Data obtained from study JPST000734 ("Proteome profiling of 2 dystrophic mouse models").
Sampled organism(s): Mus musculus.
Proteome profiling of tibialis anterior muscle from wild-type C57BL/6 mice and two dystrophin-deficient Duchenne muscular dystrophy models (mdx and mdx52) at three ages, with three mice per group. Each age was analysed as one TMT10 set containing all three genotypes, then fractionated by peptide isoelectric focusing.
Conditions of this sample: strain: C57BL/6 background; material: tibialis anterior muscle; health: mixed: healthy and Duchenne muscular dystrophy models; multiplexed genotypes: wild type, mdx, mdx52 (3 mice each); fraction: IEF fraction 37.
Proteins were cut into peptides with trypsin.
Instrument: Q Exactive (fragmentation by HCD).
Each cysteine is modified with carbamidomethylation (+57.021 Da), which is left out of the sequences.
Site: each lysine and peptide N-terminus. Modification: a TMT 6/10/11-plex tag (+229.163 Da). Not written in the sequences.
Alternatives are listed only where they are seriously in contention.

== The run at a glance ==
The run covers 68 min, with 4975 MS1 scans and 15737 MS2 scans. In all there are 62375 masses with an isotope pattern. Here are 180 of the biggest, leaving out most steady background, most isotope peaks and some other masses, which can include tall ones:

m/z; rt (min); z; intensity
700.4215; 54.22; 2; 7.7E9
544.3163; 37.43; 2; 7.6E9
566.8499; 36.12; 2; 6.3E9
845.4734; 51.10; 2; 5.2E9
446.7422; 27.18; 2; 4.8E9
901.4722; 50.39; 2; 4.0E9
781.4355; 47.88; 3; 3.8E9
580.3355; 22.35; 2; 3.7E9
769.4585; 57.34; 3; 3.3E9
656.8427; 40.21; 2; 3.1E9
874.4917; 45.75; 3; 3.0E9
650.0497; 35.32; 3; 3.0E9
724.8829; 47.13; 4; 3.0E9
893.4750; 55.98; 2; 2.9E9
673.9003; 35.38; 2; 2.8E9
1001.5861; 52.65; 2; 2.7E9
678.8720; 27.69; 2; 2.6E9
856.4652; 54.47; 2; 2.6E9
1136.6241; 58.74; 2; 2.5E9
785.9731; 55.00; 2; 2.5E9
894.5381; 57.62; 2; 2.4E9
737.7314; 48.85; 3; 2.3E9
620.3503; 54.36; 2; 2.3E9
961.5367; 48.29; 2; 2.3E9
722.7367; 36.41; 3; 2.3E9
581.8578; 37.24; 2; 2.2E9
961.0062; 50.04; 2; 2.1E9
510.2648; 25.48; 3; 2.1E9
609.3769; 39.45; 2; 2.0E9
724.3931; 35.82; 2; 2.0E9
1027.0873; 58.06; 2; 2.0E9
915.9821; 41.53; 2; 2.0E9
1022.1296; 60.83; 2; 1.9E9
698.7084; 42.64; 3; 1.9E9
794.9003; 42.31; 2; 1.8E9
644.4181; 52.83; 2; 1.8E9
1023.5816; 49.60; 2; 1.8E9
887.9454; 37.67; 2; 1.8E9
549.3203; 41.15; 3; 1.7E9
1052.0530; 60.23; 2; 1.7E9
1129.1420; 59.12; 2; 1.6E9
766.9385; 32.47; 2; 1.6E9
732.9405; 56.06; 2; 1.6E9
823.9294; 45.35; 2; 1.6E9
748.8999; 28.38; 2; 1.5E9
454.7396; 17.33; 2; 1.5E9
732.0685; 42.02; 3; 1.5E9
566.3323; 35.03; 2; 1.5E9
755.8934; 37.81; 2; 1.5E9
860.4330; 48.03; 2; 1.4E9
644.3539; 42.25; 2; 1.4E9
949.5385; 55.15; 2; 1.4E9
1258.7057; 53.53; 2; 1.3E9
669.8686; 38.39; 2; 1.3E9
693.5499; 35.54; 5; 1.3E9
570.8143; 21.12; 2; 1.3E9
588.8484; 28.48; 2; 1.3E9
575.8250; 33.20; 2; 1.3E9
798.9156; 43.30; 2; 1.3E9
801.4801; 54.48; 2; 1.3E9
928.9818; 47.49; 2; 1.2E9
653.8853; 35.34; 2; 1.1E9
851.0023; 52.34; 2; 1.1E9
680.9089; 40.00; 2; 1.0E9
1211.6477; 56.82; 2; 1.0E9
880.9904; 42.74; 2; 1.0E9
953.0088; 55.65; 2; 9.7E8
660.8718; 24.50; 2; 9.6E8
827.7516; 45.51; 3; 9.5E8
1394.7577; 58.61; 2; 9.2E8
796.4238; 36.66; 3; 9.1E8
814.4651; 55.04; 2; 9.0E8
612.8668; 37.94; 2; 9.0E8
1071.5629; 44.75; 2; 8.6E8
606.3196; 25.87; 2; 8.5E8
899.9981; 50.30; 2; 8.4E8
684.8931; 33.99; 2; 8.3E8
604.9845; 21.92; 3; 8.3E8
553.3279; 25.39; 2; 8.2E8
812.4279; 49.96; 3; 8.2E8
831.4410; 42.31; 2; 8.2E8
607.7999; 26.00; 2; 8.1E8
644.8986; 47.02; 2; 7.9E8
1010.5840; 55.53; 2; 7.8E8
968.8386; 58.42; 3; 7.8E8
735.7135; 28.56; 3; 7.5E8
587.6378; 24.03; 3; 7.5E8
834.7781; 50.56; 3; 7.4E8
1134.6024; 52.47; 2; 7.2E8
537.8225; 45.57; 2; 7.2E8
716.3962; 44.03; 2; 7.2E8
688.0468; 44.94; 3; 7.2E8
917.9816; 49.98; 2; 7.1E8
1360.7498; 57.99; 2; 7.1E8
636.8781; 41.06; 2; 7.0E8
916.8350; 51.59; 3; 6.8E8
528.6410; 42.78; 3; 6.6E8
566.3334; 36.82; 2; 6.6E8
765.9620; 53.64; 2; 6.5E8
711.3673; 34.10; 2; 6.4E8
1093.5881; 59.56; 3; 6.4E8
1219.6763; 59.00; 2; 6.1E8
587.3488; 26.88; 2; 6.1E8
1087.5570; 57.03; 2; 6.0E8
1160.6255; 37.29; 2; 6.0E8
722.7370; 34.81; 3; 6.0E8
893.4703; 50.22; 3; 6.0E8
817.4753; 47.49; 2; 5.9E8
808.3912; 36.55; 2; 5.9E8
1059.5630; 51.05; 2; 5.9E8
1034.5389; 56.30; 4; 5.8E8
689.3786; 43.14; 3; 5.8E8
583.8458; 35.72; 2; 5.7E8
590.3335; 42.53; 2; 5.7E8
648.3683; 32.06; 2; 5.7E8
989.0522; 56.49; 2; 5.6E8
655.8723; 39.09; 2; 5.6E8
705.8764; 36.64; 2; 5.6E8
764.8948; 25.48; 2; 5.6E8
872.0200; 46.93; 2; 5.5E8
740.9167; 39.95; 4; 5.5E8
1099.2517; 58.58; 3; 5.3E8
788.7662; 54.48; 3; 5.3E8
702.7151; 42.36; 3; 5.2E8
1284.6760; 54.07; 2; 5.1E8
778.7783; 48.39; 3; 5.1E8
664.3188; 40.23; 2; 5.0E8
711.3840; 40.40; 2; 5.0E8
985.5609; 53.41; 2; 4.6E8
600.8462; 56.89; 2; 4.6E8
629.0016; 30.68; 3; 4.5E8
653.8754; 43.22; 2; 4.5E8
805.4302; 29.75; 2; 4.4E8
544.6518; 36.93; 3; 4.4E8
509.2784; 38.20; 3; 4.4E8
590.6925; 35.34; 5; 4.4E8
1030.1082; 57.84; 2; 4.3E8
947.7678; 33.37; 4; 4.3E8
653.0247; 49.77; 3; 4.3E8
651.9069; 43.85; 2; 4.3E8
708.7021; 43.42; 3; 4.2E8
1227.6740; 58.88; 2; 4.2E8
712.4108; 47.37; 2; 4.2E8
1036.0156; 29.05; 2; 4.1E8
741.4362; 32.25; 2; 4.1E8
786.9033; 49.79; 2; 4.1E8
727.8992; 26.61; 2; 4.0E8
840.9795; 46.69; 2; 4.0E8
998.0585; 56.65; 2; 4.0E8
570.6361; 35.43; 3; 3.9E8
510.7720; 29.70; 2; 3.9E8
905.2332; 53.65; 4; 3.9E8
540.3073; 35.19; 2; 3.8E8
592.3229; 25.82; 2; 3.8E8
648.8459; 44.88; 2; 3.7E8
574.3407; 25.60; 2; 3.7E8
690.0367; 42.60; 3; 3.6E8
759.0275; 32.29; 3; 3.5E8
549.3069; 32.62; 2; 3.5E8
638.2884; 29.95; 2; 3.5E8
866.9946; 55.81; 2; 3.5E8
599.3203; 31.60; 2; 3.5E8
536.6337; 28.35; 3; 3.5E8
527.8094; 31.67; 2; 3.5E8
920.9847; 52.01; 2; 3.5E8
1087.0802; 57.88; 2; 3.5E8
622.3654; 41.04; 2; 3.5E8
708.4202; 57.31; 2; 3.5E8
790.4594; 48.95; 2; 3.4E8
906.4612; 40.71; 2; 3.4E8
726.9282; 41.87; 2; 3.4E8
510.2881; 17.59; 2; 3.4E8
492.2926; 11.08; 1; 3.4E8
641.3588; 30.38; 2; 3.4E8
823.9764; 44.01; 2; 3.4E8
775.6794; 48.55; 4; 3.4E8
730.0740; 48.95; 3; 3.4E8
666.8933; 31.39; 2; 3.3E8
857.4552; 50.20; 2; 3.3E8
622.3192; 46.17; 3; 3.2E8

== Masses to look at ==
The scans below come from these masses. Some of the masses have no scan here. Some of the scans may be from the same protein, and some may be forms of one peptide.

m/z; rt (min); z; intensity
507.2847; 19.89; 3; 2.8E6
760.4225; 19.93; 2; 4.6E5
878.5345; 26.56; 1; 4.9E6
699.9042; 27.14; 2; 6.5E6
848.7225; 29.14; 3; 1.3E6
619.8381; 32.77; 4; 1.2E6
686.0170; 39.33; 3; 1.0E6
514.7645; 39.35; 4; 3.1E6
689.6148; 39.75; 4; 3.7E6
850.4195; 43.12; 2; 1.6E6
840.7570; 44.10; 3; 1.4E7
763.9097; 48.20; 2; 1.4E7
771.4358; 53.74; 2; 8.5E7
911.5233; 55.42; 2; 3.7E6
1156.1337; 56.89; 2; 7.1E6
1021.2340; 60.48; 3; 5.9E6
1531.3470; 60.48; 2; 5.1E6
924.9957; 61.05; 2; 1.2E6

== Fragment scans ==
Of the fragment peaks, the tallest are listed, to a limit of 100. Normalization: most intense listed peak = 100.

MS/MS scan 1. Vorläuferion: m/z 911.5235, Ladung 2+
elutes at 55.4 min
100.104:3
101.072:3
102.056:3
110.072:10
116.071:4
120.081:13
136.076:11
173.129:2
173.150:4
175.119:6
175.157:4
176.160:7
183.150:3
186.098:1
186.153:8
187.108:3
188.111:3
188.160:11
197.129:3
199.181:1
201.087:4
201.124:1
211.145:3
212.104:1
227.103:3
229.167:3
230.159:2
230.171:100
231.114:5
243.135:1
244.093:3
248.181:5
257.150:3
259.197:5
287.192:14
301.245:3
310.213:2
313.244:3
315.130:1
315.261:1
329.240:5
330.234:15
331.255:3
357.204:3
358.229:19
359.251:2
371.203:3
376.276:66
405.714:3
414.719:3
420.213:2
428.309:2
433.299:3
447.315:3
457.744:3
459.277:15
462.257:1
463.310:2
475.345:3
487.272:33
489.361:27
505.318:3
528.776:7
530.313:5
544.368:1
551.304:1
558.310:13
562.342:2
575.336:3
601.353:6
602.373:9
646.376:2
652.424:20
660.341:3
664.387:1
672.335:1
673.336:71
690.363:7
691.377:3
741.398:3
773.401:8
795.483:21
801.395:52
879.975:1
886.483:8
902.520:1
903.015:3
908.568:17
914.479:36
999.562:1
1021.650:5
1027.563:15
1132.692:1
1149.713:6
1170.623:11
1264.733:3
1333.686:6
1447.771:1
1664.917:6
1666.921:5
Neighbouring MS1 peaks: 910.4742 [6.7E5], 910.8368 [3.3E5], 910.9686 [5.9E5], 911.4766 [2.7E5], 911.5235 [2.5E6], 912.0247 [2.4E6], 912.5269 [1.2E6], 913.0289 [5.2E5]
Identified fragments:
101.072	imm(Q)
102.056	imm(E)
136.076	imm(Y)
201.087	int. AE
230.171	cleaved tag
244.093	int. DQ
257.150	int. IE[+14.0157]
259.197	a1
287.192	b1
315.130	int. ADQ
330.234	a2
358.229	b2
359.251	y1-NH3
376.276	y1
420.213	int. IE[+14.0157]Y
459.277	a3
487.272	b3
489.361	y2
530.313	a4
558.310	b4
652.424	y3
673.336	b5
773.401	a6
795.483	y4
801.395	b6
886.483	a7
902.520	precursor-H2O++
903.015	precursor-NH3++
908.568	y5
914.479	b7
999.562	a8
1021.650	y6
1027.563	b8
1132.692	y7-NH3
1149.713	y7
1170.623	b9
1264.733	y8
1333.686	b10
Candidates:
#1 GAEADQIIE[+14.0157]YLK: 0.90

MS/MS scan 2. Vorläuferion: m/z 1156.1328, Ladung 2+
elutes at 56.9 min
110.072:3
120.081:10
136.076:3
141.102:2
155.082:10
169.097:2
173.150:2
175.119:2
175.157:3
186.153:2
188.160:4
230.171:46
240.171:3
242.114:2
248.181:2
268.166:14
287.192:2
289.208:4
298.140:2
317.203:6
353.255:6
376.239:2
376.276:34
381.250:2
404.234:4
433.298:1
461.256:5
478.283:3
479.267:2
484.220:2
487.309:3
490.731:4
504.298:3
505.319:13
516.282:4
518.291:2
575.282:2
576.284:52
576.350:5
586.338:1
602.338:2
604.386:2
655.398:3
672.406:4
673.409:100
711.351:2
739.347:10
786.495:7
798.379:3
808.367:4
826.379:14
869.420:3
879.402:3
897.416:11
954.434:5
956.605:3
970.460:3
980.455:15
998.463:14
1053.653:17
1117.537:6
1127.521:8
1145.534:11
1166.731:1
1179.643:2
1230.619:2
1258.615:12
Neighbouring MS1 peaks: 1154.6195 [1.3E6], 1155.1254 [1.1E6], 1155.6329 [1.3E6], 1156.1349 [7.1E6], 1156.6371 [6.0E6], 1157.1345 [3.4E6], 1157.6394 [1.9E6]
Identified fragments:
120.081	imm(F)
136.076	imm(Y)
141.102	int. PA-CO
155.082	int. PG
169.097	int. PA
230.171	cleaved tag
268.166	int. LPG
289.208	a1
298.140	int. PAE
317.203	b1
376.239	a2
376.276	y1
381.250	int. LPGL
404.234	b2
461.256	b3
487.309	y2-H2O
505.319	y2
576.284	b4
655.398	y4-H2O
673.409	y4
711.351	a5
739.347	b5
786.495	y5
798.379	a6
808.367	b6-H2O
826.379	b6
869.420	a7
879.402	b7-H2O
897.416	b7
956.605	y7
980.455	b8-H2O
998.463	b8
1053.653	y8
1117.537	a9
1127.521	b9-H2O
1145.534	b9
1166.731	y9
1230.619	a10
1258.615	b10
Candidates:
#1 SSGDYSATFLPGLIPAEK: 0.99

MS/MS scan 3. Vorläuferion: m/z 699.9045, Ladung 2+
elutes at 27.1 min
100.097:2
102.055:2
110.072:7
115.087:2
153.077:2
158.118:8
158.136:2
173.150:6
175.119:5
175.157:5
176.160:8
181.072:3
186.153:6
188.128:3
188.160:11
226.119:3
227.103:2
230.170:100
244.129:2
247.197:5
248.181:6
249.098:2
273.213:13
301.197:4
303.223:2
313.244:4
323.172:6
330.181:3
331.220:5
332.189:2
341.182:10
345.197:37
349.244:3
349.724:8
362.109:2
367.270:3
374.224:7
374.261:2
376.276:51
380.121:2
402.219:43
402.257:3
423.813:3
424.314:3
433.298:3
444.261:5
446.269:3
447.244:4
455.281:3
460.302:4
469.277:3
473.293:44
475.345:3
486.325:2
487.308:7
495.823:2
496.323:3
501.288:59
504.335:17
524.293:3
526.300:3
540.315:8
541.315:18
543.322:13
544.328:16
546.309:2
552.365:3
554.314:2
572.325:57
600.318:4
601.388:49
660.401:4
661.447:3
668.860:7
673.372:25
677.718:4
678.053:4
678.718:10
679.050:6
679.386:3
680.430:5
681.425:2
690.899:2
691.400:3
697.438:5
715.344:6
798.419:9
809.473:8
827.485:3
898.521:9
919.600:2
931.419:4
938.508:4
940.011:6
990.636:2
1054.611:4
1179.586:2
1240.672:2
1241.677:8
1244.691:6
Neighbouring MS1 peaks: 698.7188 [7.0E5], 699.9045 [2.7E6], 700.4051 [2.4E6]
Identified fragments:
102.055	imm(E)
226.119	int. PQ
227.103	int. EP
230.170	cleaved tag
323.172	int. PPQ
345.197	b1
349.724	y4++
374.224	a2
376.276	y1
402.219	b2
473.293	a3
486.325	y2-H2O
487.308	y2-NH3
501.288	b3
504.335	y2
544.328	a4
554.314	b4-H2O
572.325	b4
601.388	y3
680.430	y4-H2O
690.899	precursor-H2O++
691.400	precursor-H2O++ iso1
798.419	b6
809.473	y5-H2O
827.485	y5
898.521	y6
1054.611	y8
Candidates:
#1 DGVAEPPQK: 0.99

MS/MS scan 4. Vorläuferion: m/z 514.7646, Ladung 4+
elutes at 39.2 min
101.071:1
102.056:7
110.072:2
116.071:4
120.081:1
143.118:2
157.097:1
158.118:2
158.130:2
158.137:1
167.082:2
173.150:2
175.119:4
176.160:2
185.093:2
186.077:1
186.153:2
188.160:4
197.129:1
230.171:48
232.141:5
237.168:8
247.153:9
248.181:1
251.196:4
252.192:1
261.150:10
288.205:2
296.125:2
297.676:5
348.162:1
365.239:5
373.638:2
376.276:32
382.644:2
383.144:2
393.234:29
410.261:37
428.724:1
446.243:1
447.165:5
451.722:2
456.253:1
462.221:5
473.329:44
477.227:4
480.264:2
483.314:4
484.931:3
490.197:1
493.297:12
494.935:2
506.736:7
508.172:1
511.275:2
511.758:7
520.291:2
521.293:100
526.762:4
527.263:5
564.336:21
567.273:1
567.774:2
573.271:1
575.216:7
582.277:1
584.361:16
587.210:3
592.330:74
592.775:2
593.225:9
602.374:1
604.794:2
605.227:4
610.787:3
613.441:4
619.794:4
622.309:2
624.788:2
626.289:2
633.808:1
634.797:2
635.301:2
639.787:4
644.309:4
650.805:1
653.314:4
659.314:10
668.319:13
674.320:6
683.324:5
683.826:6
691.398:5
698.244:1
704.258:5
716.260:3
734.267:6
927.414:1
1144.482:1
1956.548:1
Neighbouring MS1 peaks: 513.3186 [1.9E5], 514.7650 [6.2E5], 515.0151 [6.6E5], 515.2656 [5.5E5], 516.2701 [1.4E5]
Identified fragments:
101.071	imm(Q)
102.056	imm(E)
157.097	int. PS-CO
167.082	int. PS-H2O
185.093	int. PS
197.129	int. VP
230.171	cleaved tag
237.168	y2++
365.239	a1
376.276	y1
393.234	b1
473.329	y2
477.227	y6++
493.297	a2
521.293	b2
526.762	y7++
564.336	a3
582.277	y8-H2O++
584.361	y3-H2O
592.330	b3
602.374	y3
626.289	y9-NH3++
634.797	y9++
635.301	y9++ iso1
674.320	y10-H2O++
683.324	y10++
683.826	y10++ iso1
691.398	b4
Candidates:
#1 YQAVPSEVPSEEPK plus a calcium ion in place of two protons (+37.947 Da), site not determined: 0.90

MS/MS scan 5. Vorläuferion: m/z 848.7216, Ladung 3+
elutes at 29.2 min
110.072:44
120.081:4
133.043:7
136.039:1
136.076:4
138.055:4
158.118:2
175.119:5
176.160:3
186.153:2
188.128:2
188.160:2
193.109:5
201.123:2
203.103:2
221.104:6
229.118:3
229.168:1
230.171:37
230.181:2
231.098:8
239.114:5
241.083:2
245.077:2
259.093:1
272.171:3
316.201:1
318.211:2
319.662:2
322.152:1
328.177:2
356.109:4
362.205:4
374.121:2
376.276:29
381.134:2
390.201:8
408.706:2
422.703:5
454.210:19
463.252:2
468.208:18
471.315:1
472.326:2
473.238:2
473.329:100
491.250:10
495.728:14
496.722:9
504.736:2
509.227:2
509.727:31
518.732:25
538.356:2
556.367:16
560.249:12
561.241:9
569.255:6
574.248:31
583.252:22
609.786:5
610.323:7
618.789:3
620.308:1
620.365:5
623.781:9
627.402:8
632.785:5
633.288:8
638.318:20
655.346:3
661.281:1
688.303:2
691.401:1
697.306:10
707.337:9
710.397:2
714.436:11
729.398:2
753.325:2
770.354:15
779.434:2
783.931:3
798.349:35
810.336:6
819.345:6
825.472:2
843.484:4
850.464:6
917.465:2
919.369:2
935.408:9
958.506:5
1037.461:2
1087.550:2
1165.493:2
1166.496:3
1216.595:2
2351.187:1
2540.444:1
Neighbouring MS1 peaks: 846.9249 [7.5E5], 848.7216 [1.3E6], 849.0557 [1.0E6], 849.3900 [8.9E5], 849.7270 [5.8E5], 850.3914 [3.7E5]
Identified fragments:
110.072	imm(H)
120.081	imm(F)
133.043	imm(C(cam))
201.123	int. EV-CO
203.103	int. TE-CO
221.104	int. HT-H2O
229.118	int. EV
230.171	cleaved tag
231.098	int. TE
239.114	int. HT
241.083	int. EE-H2O
245.077	int. ED
259.093	int. EE
356.109	int. EED-H2O
362.205	a1
374.121	int. EED
376.276	y1
390.201	b1
463.252	a2
468.208	b5++
473.238	b2-H2O
473.329	y2
491.250	b2
509.727	b6-H2O++
518.732	b6++
556.367	y3-CH4SO
574.248	b7-H2O++
583.252	b7++
610.323	a3
620.308	b3-H2O
620.365	y3
623.781	b8-H2O++
627.402	y4-CH4SO
632.785	b8++
638.318	b3
688.303	b9-H2O++
691.401	y4
697.306	b9++
714.436	y5-CH4SO
770.354	a4
798.349	b4
810.336	b11-H2O++
819.345	b11++
843.484	y6-CH4SO
935.408	b5
958.506	y7-CH4SO
1087.550	y8-CH4SO
1165.493	b7
1166.496	b7 iso1
1216.595	y9-CH4SO
Candidates:
#1 CTFCHTEVEEDESAM[+15.9949]PK: 0.99

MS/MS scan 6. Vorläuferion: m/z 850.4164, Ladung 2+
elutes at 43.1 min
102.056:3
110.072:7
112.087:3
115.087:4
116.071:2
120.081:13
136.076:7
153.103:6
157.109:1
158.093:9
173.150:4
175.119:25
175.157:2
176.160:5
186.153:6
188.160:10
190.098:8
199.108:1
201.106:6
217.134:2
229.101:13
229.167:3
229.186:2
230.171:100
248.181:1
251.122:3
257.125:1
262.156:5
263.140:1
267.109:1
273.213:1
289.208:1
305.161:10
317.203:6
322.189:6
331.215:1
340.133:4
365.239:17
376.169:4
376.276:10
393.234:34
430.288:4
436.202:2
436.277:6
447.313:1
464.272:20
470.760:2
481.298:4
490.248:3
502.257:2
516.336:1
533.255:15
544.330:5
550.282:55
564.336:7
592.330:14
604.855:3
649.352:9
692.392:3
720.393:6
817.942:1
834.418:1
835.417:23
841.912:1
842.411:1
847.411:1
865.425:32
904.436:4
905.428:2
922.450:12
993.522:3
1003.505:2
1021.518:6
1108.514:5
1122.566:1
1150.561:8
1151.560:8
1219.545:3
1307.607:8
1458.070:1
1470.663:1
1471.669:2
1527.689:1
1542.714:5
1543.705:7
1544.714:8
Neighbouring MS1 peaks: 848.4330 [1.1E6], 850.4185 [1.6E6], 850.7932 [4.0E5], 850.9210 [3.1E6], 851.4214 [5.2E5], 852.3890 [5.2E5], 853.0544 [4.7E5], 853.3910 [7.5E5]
Identified fragments:
102.056	imm(E)
112.087	imm(R-NH3)
120.081	imm(F)
136.076	imm(Y)
157.109	y1-H2O
158.093	y1-NH3
175.119	y1
201.106	int. PM-CO
229.101	int. PM
230.171	cleaved tag
257.125	int. AQG
305.161	y2-NH3
322.189	y2
365.239	a1
376.169	int. PMF
393.234	b1
436.202	y3-NH3
436.277	a2
464.272	b2
533.255	y4-NH3
550.282	y4
564.336	a3
592.330	b3
649.352	b4
692.392	a5
720.393	b5
835.417	b6
841.912	precursor-NH3++
842.411	precursor-NH3++ iso1
847.411	y7-H2O
865.425	y7
904.436	b7-H2O
905.428	b7-NH3
922.450	b7
993.522	a8
1003.505	b8-H2O
1021.518	b8
1108.514	y10
1122.566	a9
1150.561	b9
1151.560	b9 iso1
1219.545	y11-NH3
1307.607	y12
Candidates:
#1 YAQGADSVEPMFR: 0.90

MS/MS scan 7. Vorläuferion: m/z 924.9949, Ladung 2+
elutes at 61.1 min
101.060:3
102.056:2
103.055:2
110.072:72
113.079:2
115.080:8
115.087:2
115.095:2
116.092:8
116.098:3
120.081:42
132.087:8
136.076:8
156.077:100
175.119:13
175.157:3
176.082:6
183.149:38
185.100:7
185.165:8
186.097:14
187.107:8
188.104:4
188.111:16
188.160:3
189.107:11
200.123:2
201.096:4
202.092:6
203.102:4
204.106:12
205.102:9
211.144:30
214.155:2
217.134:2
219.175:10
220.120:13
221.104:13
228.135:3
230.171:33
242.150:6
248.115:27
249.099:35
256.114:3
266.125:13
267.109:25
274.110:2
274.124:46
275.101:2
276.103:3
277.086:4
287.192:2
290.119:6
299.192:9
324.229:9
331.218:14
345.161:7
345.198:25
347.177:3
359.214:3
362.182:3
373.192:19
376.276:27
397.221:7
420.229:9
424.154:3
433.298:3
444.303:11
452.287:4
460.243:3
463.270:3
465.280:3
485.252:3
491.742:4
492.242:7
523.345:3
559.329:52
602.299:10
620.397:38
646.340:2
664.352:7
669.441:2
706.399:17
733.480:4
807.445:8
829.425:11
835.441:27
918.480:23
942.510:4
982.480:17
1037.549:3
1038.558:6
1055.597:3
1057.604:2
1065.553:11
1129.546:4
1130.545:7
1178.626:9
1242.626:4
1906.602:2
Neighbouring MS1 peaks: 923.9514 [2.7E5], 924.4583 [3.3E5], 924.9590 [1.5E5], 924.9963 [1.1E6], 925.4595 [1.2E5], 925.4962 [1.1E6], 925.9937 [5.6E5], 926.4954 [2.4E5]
Identified fragments:
102.056	imm(E)
110.072	imm(H)
120.081	imm(F)
156.077	y1
230.171	cleaved tag
266.125	y2-H2O
267.109	y2-NH3
324.229	int. LPI
331.218	b1
397.221	y3
424.154	int. FEM[+15.9949]
444.303	b2
452.287	int. PILQ
559.329	b3
706.399	b4
807.445	a5
835.441	b5
918.480	b6-CH4SO
982.480	b6
1065.553	b7-CH4SO
1129.546	b7
1178.626	b8-CH4SO
1242.626	b8
Candidates:
#1 TLDFEM[+15.9949]FLPILQH: 0.99

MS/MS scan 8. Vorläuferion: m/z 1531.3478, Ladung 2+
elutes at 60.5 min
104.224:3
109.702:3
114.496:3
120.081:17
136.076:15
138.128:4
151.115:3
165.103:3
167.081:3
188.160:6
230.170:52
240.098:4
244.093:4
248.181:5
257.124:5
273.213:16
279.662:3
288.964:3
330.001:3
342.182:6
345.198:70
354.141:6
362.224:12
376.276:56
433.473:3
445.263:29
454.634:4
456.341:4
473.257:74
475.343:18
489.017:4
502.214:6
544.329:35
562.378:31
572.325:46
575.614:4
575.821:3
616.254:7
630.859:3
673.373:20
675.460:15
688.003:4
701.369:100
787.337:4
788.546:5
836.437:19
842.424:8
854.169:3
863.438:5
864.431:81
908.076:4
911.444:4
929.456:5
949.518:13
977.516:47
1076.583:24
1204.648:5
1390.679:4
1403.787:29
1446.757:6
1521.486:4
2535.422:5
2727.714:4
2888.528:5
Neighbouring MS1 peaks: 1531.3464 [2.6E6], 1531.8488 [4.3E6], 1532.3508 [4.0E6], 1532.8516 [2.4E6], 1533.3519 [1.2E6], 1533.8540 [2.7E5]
Identified fragments:
120.081	imm(F)
136.076	imm(Y)
230.170	cleaved tag
257.124	int. QQ
342.182	int. PPF
345.198	b1
376.276	y1
445.263	a2
473.257	b2
475.343	y2
502.214	int. PPFC
544.329	a3
562.378	y3
572.325	b3
616.254	int. PPFCN
673.373	a4
675.460	y4
701.369	b4
788.546	y5
836.437	a5
864.431	b5
949.518	a6
977.516	b6
1076.583	b7
1204.648	b8
1403.787	y10
1446.757	b10
Candidates:
#1 DQVEYLVQQNVIPPFCNLLSVK: 0.99

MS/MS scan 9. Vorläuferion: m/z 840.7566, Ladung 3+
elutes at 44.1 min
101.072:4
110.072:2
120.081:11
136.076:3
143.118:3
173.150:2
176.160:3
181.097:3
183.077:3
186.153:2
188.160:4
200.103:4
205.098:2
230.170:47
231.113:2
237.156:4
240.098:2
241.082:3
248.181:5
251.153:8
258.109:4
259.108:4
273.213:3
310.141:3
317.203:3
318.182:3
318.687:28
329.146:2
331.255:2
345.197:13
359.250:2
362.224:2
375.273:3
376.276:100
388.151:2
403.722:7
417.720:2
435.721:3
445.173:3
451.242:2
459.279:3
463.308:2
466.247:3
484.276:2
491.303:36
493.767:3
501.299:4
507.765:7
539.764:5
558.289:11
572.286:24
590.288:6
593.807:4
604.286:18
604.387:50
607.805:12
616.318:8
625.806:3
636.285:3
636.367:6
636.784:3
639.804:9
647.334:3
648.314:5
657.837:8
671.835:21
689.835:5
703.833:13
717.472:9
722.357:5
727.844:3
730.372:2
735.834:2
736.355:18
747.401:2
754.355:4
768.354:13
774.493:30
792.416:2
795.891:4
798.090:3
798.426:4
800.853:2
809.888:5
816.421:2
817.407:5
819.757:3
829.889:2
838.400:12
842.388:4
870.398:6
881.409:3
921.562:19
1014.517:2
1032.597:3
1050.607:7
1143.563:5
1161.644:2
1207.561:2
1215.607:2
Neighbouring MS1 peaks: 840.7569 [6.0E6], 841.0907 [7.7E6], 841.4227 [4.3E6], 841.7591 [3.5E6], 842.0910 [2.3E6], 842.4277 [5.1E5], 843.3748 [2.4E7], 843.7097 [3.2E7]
Identified fragments:
101.072	imm(Q)
120.081	imm(F)
136.076	imm(Y)
200.103	int. AQ
205.098	int. FG
230.170	cleaved tag
240.098	int. QE-H2O
251.153	b2++
258.109	int. QE
317.203	a1
318.182	int. FGI
329.146	int. EAQ
345.197	b1
359.250	y1-NH3
376.276	y1
445.173	int. PM[+15.9949]EA
484.276	b2-NH3
491.303	y2
501.299	b2
604.387	y3
636.285	b8++
636.367	a3
636.784	b8++ iso1
647.334	b3-NH3
717.472	y4
735.834	b10++
747.401	b4-CH4SO
774.493	y5
881.409	b5-NH3
921.562	y6
1032.597	y7-H2O
1050.607	y7
1161.644	y8-NH3
1207.561	b8-CH4SO
Candidates:
#1 DRYM[+15.9949]SPM[+15.9949]EAQEFGILDK: 0.99

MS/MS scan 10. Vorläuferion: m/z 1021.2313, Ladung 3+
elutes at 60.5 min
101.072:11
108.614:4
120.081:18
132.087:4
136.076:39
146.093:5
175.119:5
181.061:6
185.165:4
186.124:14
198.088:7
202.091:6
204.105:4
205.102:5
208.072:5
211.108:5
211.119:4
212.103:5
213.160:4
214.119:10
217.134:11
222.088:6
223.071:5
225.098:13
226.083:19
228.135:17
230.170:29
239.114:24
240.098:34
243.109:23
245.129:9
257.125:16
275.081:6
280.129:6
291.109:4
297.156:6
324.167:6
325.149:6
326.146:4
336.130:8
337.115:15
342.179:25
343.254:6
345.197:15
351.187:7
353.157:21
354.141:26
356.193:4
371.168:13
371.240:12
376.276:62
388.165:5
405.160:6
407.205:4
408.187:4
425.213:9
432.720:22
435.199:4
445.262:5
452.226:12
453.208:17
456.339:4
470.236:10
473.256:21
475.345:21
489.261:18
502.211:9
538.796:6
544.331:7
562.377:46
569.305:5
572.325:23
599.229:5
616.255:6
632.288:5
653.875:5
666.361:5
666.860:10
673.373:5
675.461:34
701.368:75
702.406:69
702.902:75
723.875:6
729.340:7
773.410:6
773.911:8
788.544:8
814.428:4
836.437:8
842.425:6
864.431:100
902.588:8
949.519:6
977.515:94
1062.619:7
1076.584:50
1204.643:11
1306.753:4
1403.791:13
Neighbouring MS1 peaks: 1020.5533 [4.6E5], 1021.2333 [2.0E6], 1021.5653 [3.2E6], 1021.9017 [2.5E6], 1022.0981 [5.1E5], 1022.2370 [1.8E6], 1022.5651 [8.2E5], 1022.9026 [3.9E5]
Same neutral mass as scan 8, in a different charge state and at about the same time. The peaks in common include scan 8's b7, b8, y1, y2, y3, y4, y5 and y10.
Identified fragments:
101.072	imm(Q)
120.081	imm(F)
136.076	imm(Y)
185.165	int. LV-CO
186.124	int. NV-CO
213.160	int. LV
214.119	int. NV
217.134	int. PF-CO
228.135	int. QV
230.170	cleaved tag
243.109	int. QN
245.129	int. PF
257.125	int. QQ
275.081	int. CN
342.179	int. QNV
345.197	b1
356.193	int. VQQ
371.168	int. QQN
376.276	y1
388.165	int. CNL
405.160	int. PFC
445.262	a2
470.236	int. VQQN
473.256	b2
475.345	y2
502.211	int. PPFC
544.331	a3
562.377	y3
572.325	b3
616.255	int. PPFCN
632.288	int. PFCNL
653.875	y9++
673.373	a4
675.461	y4
701.368	b4
702.406	y10++
702.902	y10++ iso1
729.340	int. PPFCNL
788.544	y5
836.437	a5
864.431	b5
902.588	y6
949.519	a6
977.515	b6
1062.619	y7
1076.584	b7
1204.643	b8
1403.791	y10
Candidates:
#1 DQVEYLVQQNVIPPFCNLLSVK: 0.99

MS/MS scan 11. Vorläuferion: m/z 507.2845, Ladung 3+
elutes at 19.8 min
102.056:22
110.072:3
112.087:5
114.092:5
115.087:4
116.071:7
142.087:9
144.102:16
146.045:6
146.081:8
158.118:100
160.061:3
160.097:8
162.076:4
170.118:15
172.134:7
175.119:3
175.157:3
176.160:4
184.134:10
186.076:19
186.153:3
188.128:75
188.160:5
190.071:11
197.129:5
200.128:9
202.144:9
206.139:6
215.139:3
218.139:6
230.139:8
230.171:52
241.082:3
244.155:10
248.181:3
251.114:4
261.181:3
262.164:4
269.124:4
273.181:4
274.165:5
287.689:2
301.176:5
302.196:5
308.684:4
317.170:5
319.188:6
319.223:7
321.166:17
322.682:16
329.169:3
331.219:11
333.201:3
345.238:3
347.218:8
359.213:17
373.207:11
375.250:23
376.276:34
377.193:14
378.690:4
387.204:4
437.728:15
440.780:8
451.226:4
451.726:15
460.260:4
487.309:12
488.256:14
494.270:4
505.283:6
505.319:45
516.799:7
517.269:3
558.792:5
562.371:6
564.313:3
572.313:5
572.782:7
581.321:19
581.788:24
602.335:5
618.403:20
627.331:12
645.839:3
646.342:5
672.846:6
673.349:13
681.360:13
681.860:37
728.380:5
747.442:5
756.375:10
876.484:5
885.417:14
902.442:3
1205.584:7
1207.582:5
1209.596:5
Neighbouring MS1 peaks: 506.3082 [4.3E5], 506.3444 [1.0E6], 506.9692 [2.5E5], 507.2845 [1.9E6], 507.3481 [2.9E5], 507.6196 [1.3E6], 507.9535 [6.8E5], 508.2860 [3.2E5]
Identified fragments:
102.056	imm(E)
112.087	imm(R-NH3)
230.171	cleaved tag
244.155	y2-H2O++
322.682	b3++
331.219	a1
359.213	b1
376.276	y1
378.690	b4-NH3++
387.204	b4++
451.726	b5++
460.260	a2
487.309	y2-H2O
488.256	b2
505.319	y2
516.799	y6++
572.313	y7-H2O++
581.321	y7++
618.403	y3
627.331	b3-NH3
747.442	y4
756.375	b4-NH3
876.484	y5
885.417	b5-NH3
902.442	b5
Candidates:
#1 EEREEIEK: 0.99

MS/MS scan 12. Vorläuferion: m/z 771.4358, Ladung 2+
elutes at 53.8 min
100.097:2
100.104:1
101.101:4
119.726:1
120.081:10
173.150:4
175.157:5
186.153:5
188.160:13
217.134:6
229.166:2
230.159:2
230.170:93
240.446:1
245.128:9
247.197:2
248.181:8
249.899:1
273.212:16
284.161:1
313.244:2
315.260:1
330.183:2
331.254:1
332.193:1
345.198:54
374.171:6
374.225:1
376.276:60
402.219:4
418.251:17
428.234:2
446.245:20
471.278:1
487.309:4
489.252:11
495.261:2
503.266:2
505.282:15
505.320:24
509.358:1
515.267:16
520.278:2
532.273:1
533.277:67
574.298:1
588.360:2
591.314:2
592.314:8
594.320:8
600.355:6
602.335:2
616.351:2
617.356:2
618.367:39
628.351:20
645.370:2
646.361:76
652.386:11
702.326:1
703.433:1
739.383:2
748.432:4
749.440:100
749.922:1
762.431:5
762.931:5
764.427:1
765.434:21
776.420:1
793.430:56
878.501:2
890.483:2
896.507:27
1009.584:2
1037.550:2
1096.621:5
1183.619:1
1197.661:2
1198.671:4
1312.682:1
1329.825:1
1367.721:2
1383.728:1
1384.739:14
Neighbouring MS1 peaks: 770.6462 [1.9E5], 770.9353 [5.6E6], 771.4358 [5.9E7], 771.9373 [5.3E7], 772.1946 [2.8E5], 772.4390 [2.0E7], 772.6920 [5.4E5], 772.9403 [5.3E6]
Identified fragments:
120.081	imm(F)
217.134	int. FP-CO
230.170	cleaved tag
245.128	int. FP
345.198	b1
374.171	int. PFE
376.276	y1
418.251	a2
428.234	b2-H2O
446.245	b2
487.309	y2-H2O
505.282	a3
505.320	y2
515.267	b3-H2O
533.277	b3
618.367	a4
628.351	b4-H2O
646.361	b4
652.386	y3
749.440	y4
762.431	precursor-H2O++
762.931	precursor-H2O++ iso1
765.434	a5
793.430	b5
878.501	y5-H2O
890.483	b6
896.507	y5
1009.584	y6
1037.550	b7
1096.621	y7
Candidates:
#1 DTSLFPFEK: 0.99

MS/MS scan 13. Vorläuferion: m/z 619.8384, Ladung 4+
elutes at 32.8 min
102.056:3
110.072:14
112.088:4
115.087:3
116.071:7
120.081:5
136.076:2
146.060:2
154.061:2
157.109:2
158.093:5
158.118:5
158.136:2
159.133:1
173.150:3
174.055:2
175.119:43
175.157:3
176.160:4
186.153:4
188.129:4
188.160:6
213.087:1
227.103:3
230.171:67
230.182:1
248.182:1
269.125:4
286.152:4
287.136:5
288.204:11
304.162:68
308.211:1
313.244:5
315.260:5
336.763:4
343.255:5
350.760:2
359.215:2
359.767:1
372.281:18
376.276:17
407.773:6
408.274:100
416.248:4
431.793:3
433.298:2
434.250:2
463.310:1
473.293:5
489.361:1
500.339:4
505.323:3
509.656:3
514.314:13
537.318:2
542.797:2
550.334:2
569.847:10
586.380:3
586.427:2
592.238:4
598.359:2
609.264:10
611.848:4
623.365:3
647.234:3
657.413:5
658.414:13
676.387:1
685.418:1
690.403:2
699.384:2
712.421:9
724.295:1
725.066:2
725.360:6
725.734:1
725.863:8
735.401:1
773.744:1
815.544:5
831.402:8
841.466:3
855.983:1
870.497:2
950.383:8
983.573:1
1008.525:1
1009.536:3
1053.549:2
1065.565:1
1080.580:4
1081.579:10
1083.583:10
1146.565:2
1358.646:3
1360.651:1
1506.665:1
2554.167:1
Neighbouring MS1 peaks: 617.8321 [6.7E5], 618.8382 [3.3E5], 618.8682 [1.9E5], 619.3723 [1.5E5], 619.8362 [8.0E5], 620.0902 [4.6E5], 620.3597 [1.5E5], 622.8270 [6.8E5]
Identified fragments:
102.056	imm(E)
112.088	imm(R-NH3)
157.109	y1-H2O
158.093	y1-NH3
175.119	y1
213.087	int. DP
227.103	int. PE
230.171	cleaved tag
286.152	y2-H2O
287.136	y2-NH3
304.162	y2
315.260	a1
343.255	b1
350.760	b2++
408.274	b3++
473.293	int. KD
500.339	int. AAK
509.656	b8+++
514.314	b5++
592.238	y4-NH3
609.264	y4
623.365	b11+++
647.234	int. PEDW[+3.9949]D
699.384	int. KPED
712.421	int. PDAAK
724.295	y5
725.066	b13+++
725.360	y10++
725.863	y10++ iso1
815.544	b3
831.402	y12++
950.383	y7
Candidates:
#1 IKDPDAAKPEDW[+3.9949]DER: 0.90

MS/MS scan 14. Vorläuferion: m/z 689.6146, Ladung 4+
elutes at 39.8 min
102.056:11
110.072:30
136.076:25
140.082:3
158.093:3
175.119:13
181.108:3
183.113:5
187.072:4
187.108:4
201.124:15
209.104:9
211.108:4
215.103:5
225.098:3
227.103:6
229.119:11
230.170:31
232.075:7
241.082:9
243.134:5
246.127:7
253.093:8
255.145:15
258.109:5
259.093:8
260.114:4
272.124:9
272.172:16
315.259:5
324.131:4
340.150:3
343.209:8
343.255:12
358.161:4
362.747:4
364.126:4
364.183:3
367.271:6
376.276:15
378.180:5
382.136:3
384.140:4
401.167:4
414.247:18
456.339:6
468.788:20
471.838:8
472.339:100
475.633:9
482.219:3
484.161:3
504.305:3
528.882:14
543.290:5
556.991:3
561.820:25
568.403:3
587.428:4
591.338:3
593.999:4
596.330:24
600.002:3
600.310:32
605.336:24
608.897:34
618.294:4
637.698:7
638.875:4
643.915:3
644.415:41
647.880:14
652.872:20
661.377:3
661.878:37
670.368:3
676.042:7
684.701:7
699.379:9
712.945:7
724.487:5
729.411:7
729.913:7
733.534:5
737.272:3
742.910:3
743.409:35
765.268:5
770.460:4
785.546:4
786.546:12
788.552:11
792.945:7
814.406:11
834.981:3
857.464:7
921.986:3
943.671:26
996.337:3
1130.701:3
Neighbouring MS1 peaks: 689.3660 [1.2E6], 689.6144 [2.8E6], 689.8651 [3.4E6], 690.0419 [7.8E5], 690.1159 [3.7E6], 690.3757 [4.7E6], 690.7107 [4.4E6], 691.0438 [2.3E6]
Identified fragments:
102.056	imm(E)
110.072	imm(H)
136.076	imm(Y)
158.093	y1-NH3
175.119	y1
230.170	cleaved tag
255.145	y2-NH3
258.109	int. GEA
272.124	int. DVG
272.172	y2
340.150	int. VEE-H2O
343.209	y3
358.161	int. VEE
362.747	b2++
401.167	int. DVGE
414.247	y4
468.788	b4++
504.305	b5++
543.290	y5
561.820	b6++
587.428	b1
596.330	b7-H2O++
600.310	y6
605.336	b7++
652.872	b8-H2O++
661.878	b8++
699.379	y7
724.487	b2
743.409	b9++
792.945	b10++
814.406	y8
857.464	b11++
921.986	b12++
Candidates:
#1 KHPDADSLYVEEVDVGEAAPR: 0.99

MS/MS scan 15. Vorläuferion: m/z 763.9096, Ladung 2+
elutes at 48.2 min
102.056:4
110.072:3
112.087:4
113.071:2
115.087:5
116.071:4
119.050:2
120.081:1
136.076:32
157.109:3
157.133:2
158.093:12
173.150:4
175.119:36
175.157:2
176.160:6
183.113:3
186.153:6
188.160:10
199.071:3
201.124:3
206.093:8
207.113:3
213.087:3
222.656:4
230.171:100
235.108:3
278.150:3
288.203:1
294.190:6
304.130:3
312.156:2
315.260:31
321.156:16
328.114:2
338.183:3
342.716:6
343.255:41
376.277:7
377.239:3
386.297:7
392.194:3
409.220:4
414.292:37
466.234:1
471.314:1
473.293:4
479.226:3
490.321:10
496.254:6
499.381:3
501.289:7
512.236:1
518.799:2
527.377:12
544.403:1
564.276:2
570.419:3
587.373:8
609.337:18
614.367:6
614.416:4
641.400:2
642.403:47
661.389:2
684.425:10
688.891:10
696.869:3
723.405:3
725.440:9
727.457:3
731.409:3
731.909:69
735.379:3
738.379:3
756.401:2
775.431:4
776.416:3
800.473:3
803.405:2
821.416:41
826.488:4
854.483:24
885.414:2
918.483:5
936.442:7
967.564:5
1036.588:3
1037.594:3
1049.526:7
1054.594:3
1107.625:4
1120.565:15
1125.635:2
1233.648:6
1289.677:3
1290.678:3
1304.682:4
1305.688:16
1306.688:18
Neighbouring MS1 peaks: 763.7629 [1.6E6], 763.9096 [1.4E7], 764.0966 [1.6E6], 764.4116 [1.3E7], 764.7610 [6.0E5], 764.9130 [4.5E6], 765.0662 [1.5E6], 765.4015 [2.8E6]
Identified fragments:
102.056	imm(E)
112.087	imm(R-NH3)
136.076	imm(Y)
157.109	y1-H2O
158.093	y1-NH3
175.119	y1
230.171	cleaved tag
315.260	a1
321.156	y2-NH3
338.183	y2
343.255	b1
386.297	a2
392.194	y3-NH3
409.220	y3
414.292	b2
479.226	y4-NH3
496.254	y4
499.381	a3
527.377	b3
609.337	y5
642.403	b4
725.440	b5-CH4SO
731.909	precursor-CH4SO++
738.379	y6
821.416	y7-CH4SO
854.483	b6-CH4SO
885.414	y7
918.483	b6
936.442	y8-CH4SO
967.564	b7-CH4SO
1049.526	y9-CH4SO
1054.594	b8-CH4SO
1120.565	y10-CH4SO
1125.635	b9-CH4SO
Candidates:
#1 LALDM[+15.9949]EISAYR: 0.99

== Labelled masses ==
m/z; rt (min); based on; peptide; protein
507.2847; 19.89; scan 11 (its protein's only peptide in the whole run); EEREEIEK; Lmo7 (rests on one peptide)
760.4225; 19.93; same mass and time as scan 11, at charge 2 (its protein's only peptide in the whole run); EEREEIEK; Lmo7 (rests on one peptide)
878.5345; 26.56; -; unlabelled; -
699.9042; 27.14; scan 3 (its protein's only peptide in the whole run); DGVAEPPQK; Stbd1 (rests on one peptide)
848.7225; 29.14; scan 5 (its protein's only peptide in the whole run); CTFCHTEVEEDESAM[+15.9949]PK; Gtf2e1 (rests on one peptide)
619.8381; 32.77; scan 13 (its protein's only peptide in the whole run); IKDPDAAKPEDW[+3.9949]DER; Calr (rests on one peptide)
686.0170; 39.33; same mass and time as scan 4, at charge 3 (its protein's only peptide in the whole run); YQAVPSEVPSEEPK with a calcium ion in place of two protons (+37.947 Da) (unlocalised); Eif2a (rests on one peptide)
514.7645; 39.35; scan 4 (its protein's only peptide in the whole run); YQAVPSEVPSEEPK and a calcium ion in place of two protons (+37.947 Da), position not fixed by the fragments; Eif2a (rests on one peptide)
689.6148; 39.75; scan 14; KHPDADSLYVEEVDVGEAAPR; Aimp1
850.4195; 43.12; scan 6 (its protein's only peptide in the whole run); YAQGADSVEPMFR; Ago2 (or a close relative) (rests on one peptide)
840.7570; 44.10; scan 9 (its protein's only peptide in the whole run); DRYM[+15.9949]SPM[+15.9949]EAQEFGILDK; Clpp (rests on one peptide)
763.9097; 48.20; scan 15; LALDM[+15.9949]EISAYR; Lmnb1 (or a close relative)
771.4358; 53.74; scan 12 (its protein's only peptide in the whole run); DTSLFPFEK; Mrpl40 (rests on one peptide)
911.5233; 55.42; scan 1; GAEADQIIE[+14.0157]YLK; Aimp1
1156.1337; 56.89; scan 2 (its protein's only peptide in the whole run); SSGDYSATFLPGLIPAEK; Vcpip1 (rests on one peptide)
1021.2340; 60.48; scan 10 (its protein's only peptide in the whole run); DQVEYLVQQNVIPPFCNLLSVK; Kpna3 (rests on one peptide)
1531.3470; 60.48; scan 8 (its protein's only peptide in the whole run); DQVEYLVQQNVIPPFCNLLSVK; Kpna3 (rests on one peptide)
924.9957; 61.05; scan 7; TLDFEM[+15.9949]FLPILQH; Myl4

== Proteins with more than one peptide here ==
- Scans 1 and 14: 2 peptides of Aminoacyl tRNA synthase complex-interacting multifunctional protein 1 (Aimp1, P31230). These scans cover residues 15-26 and 165-185 of its 310 residues.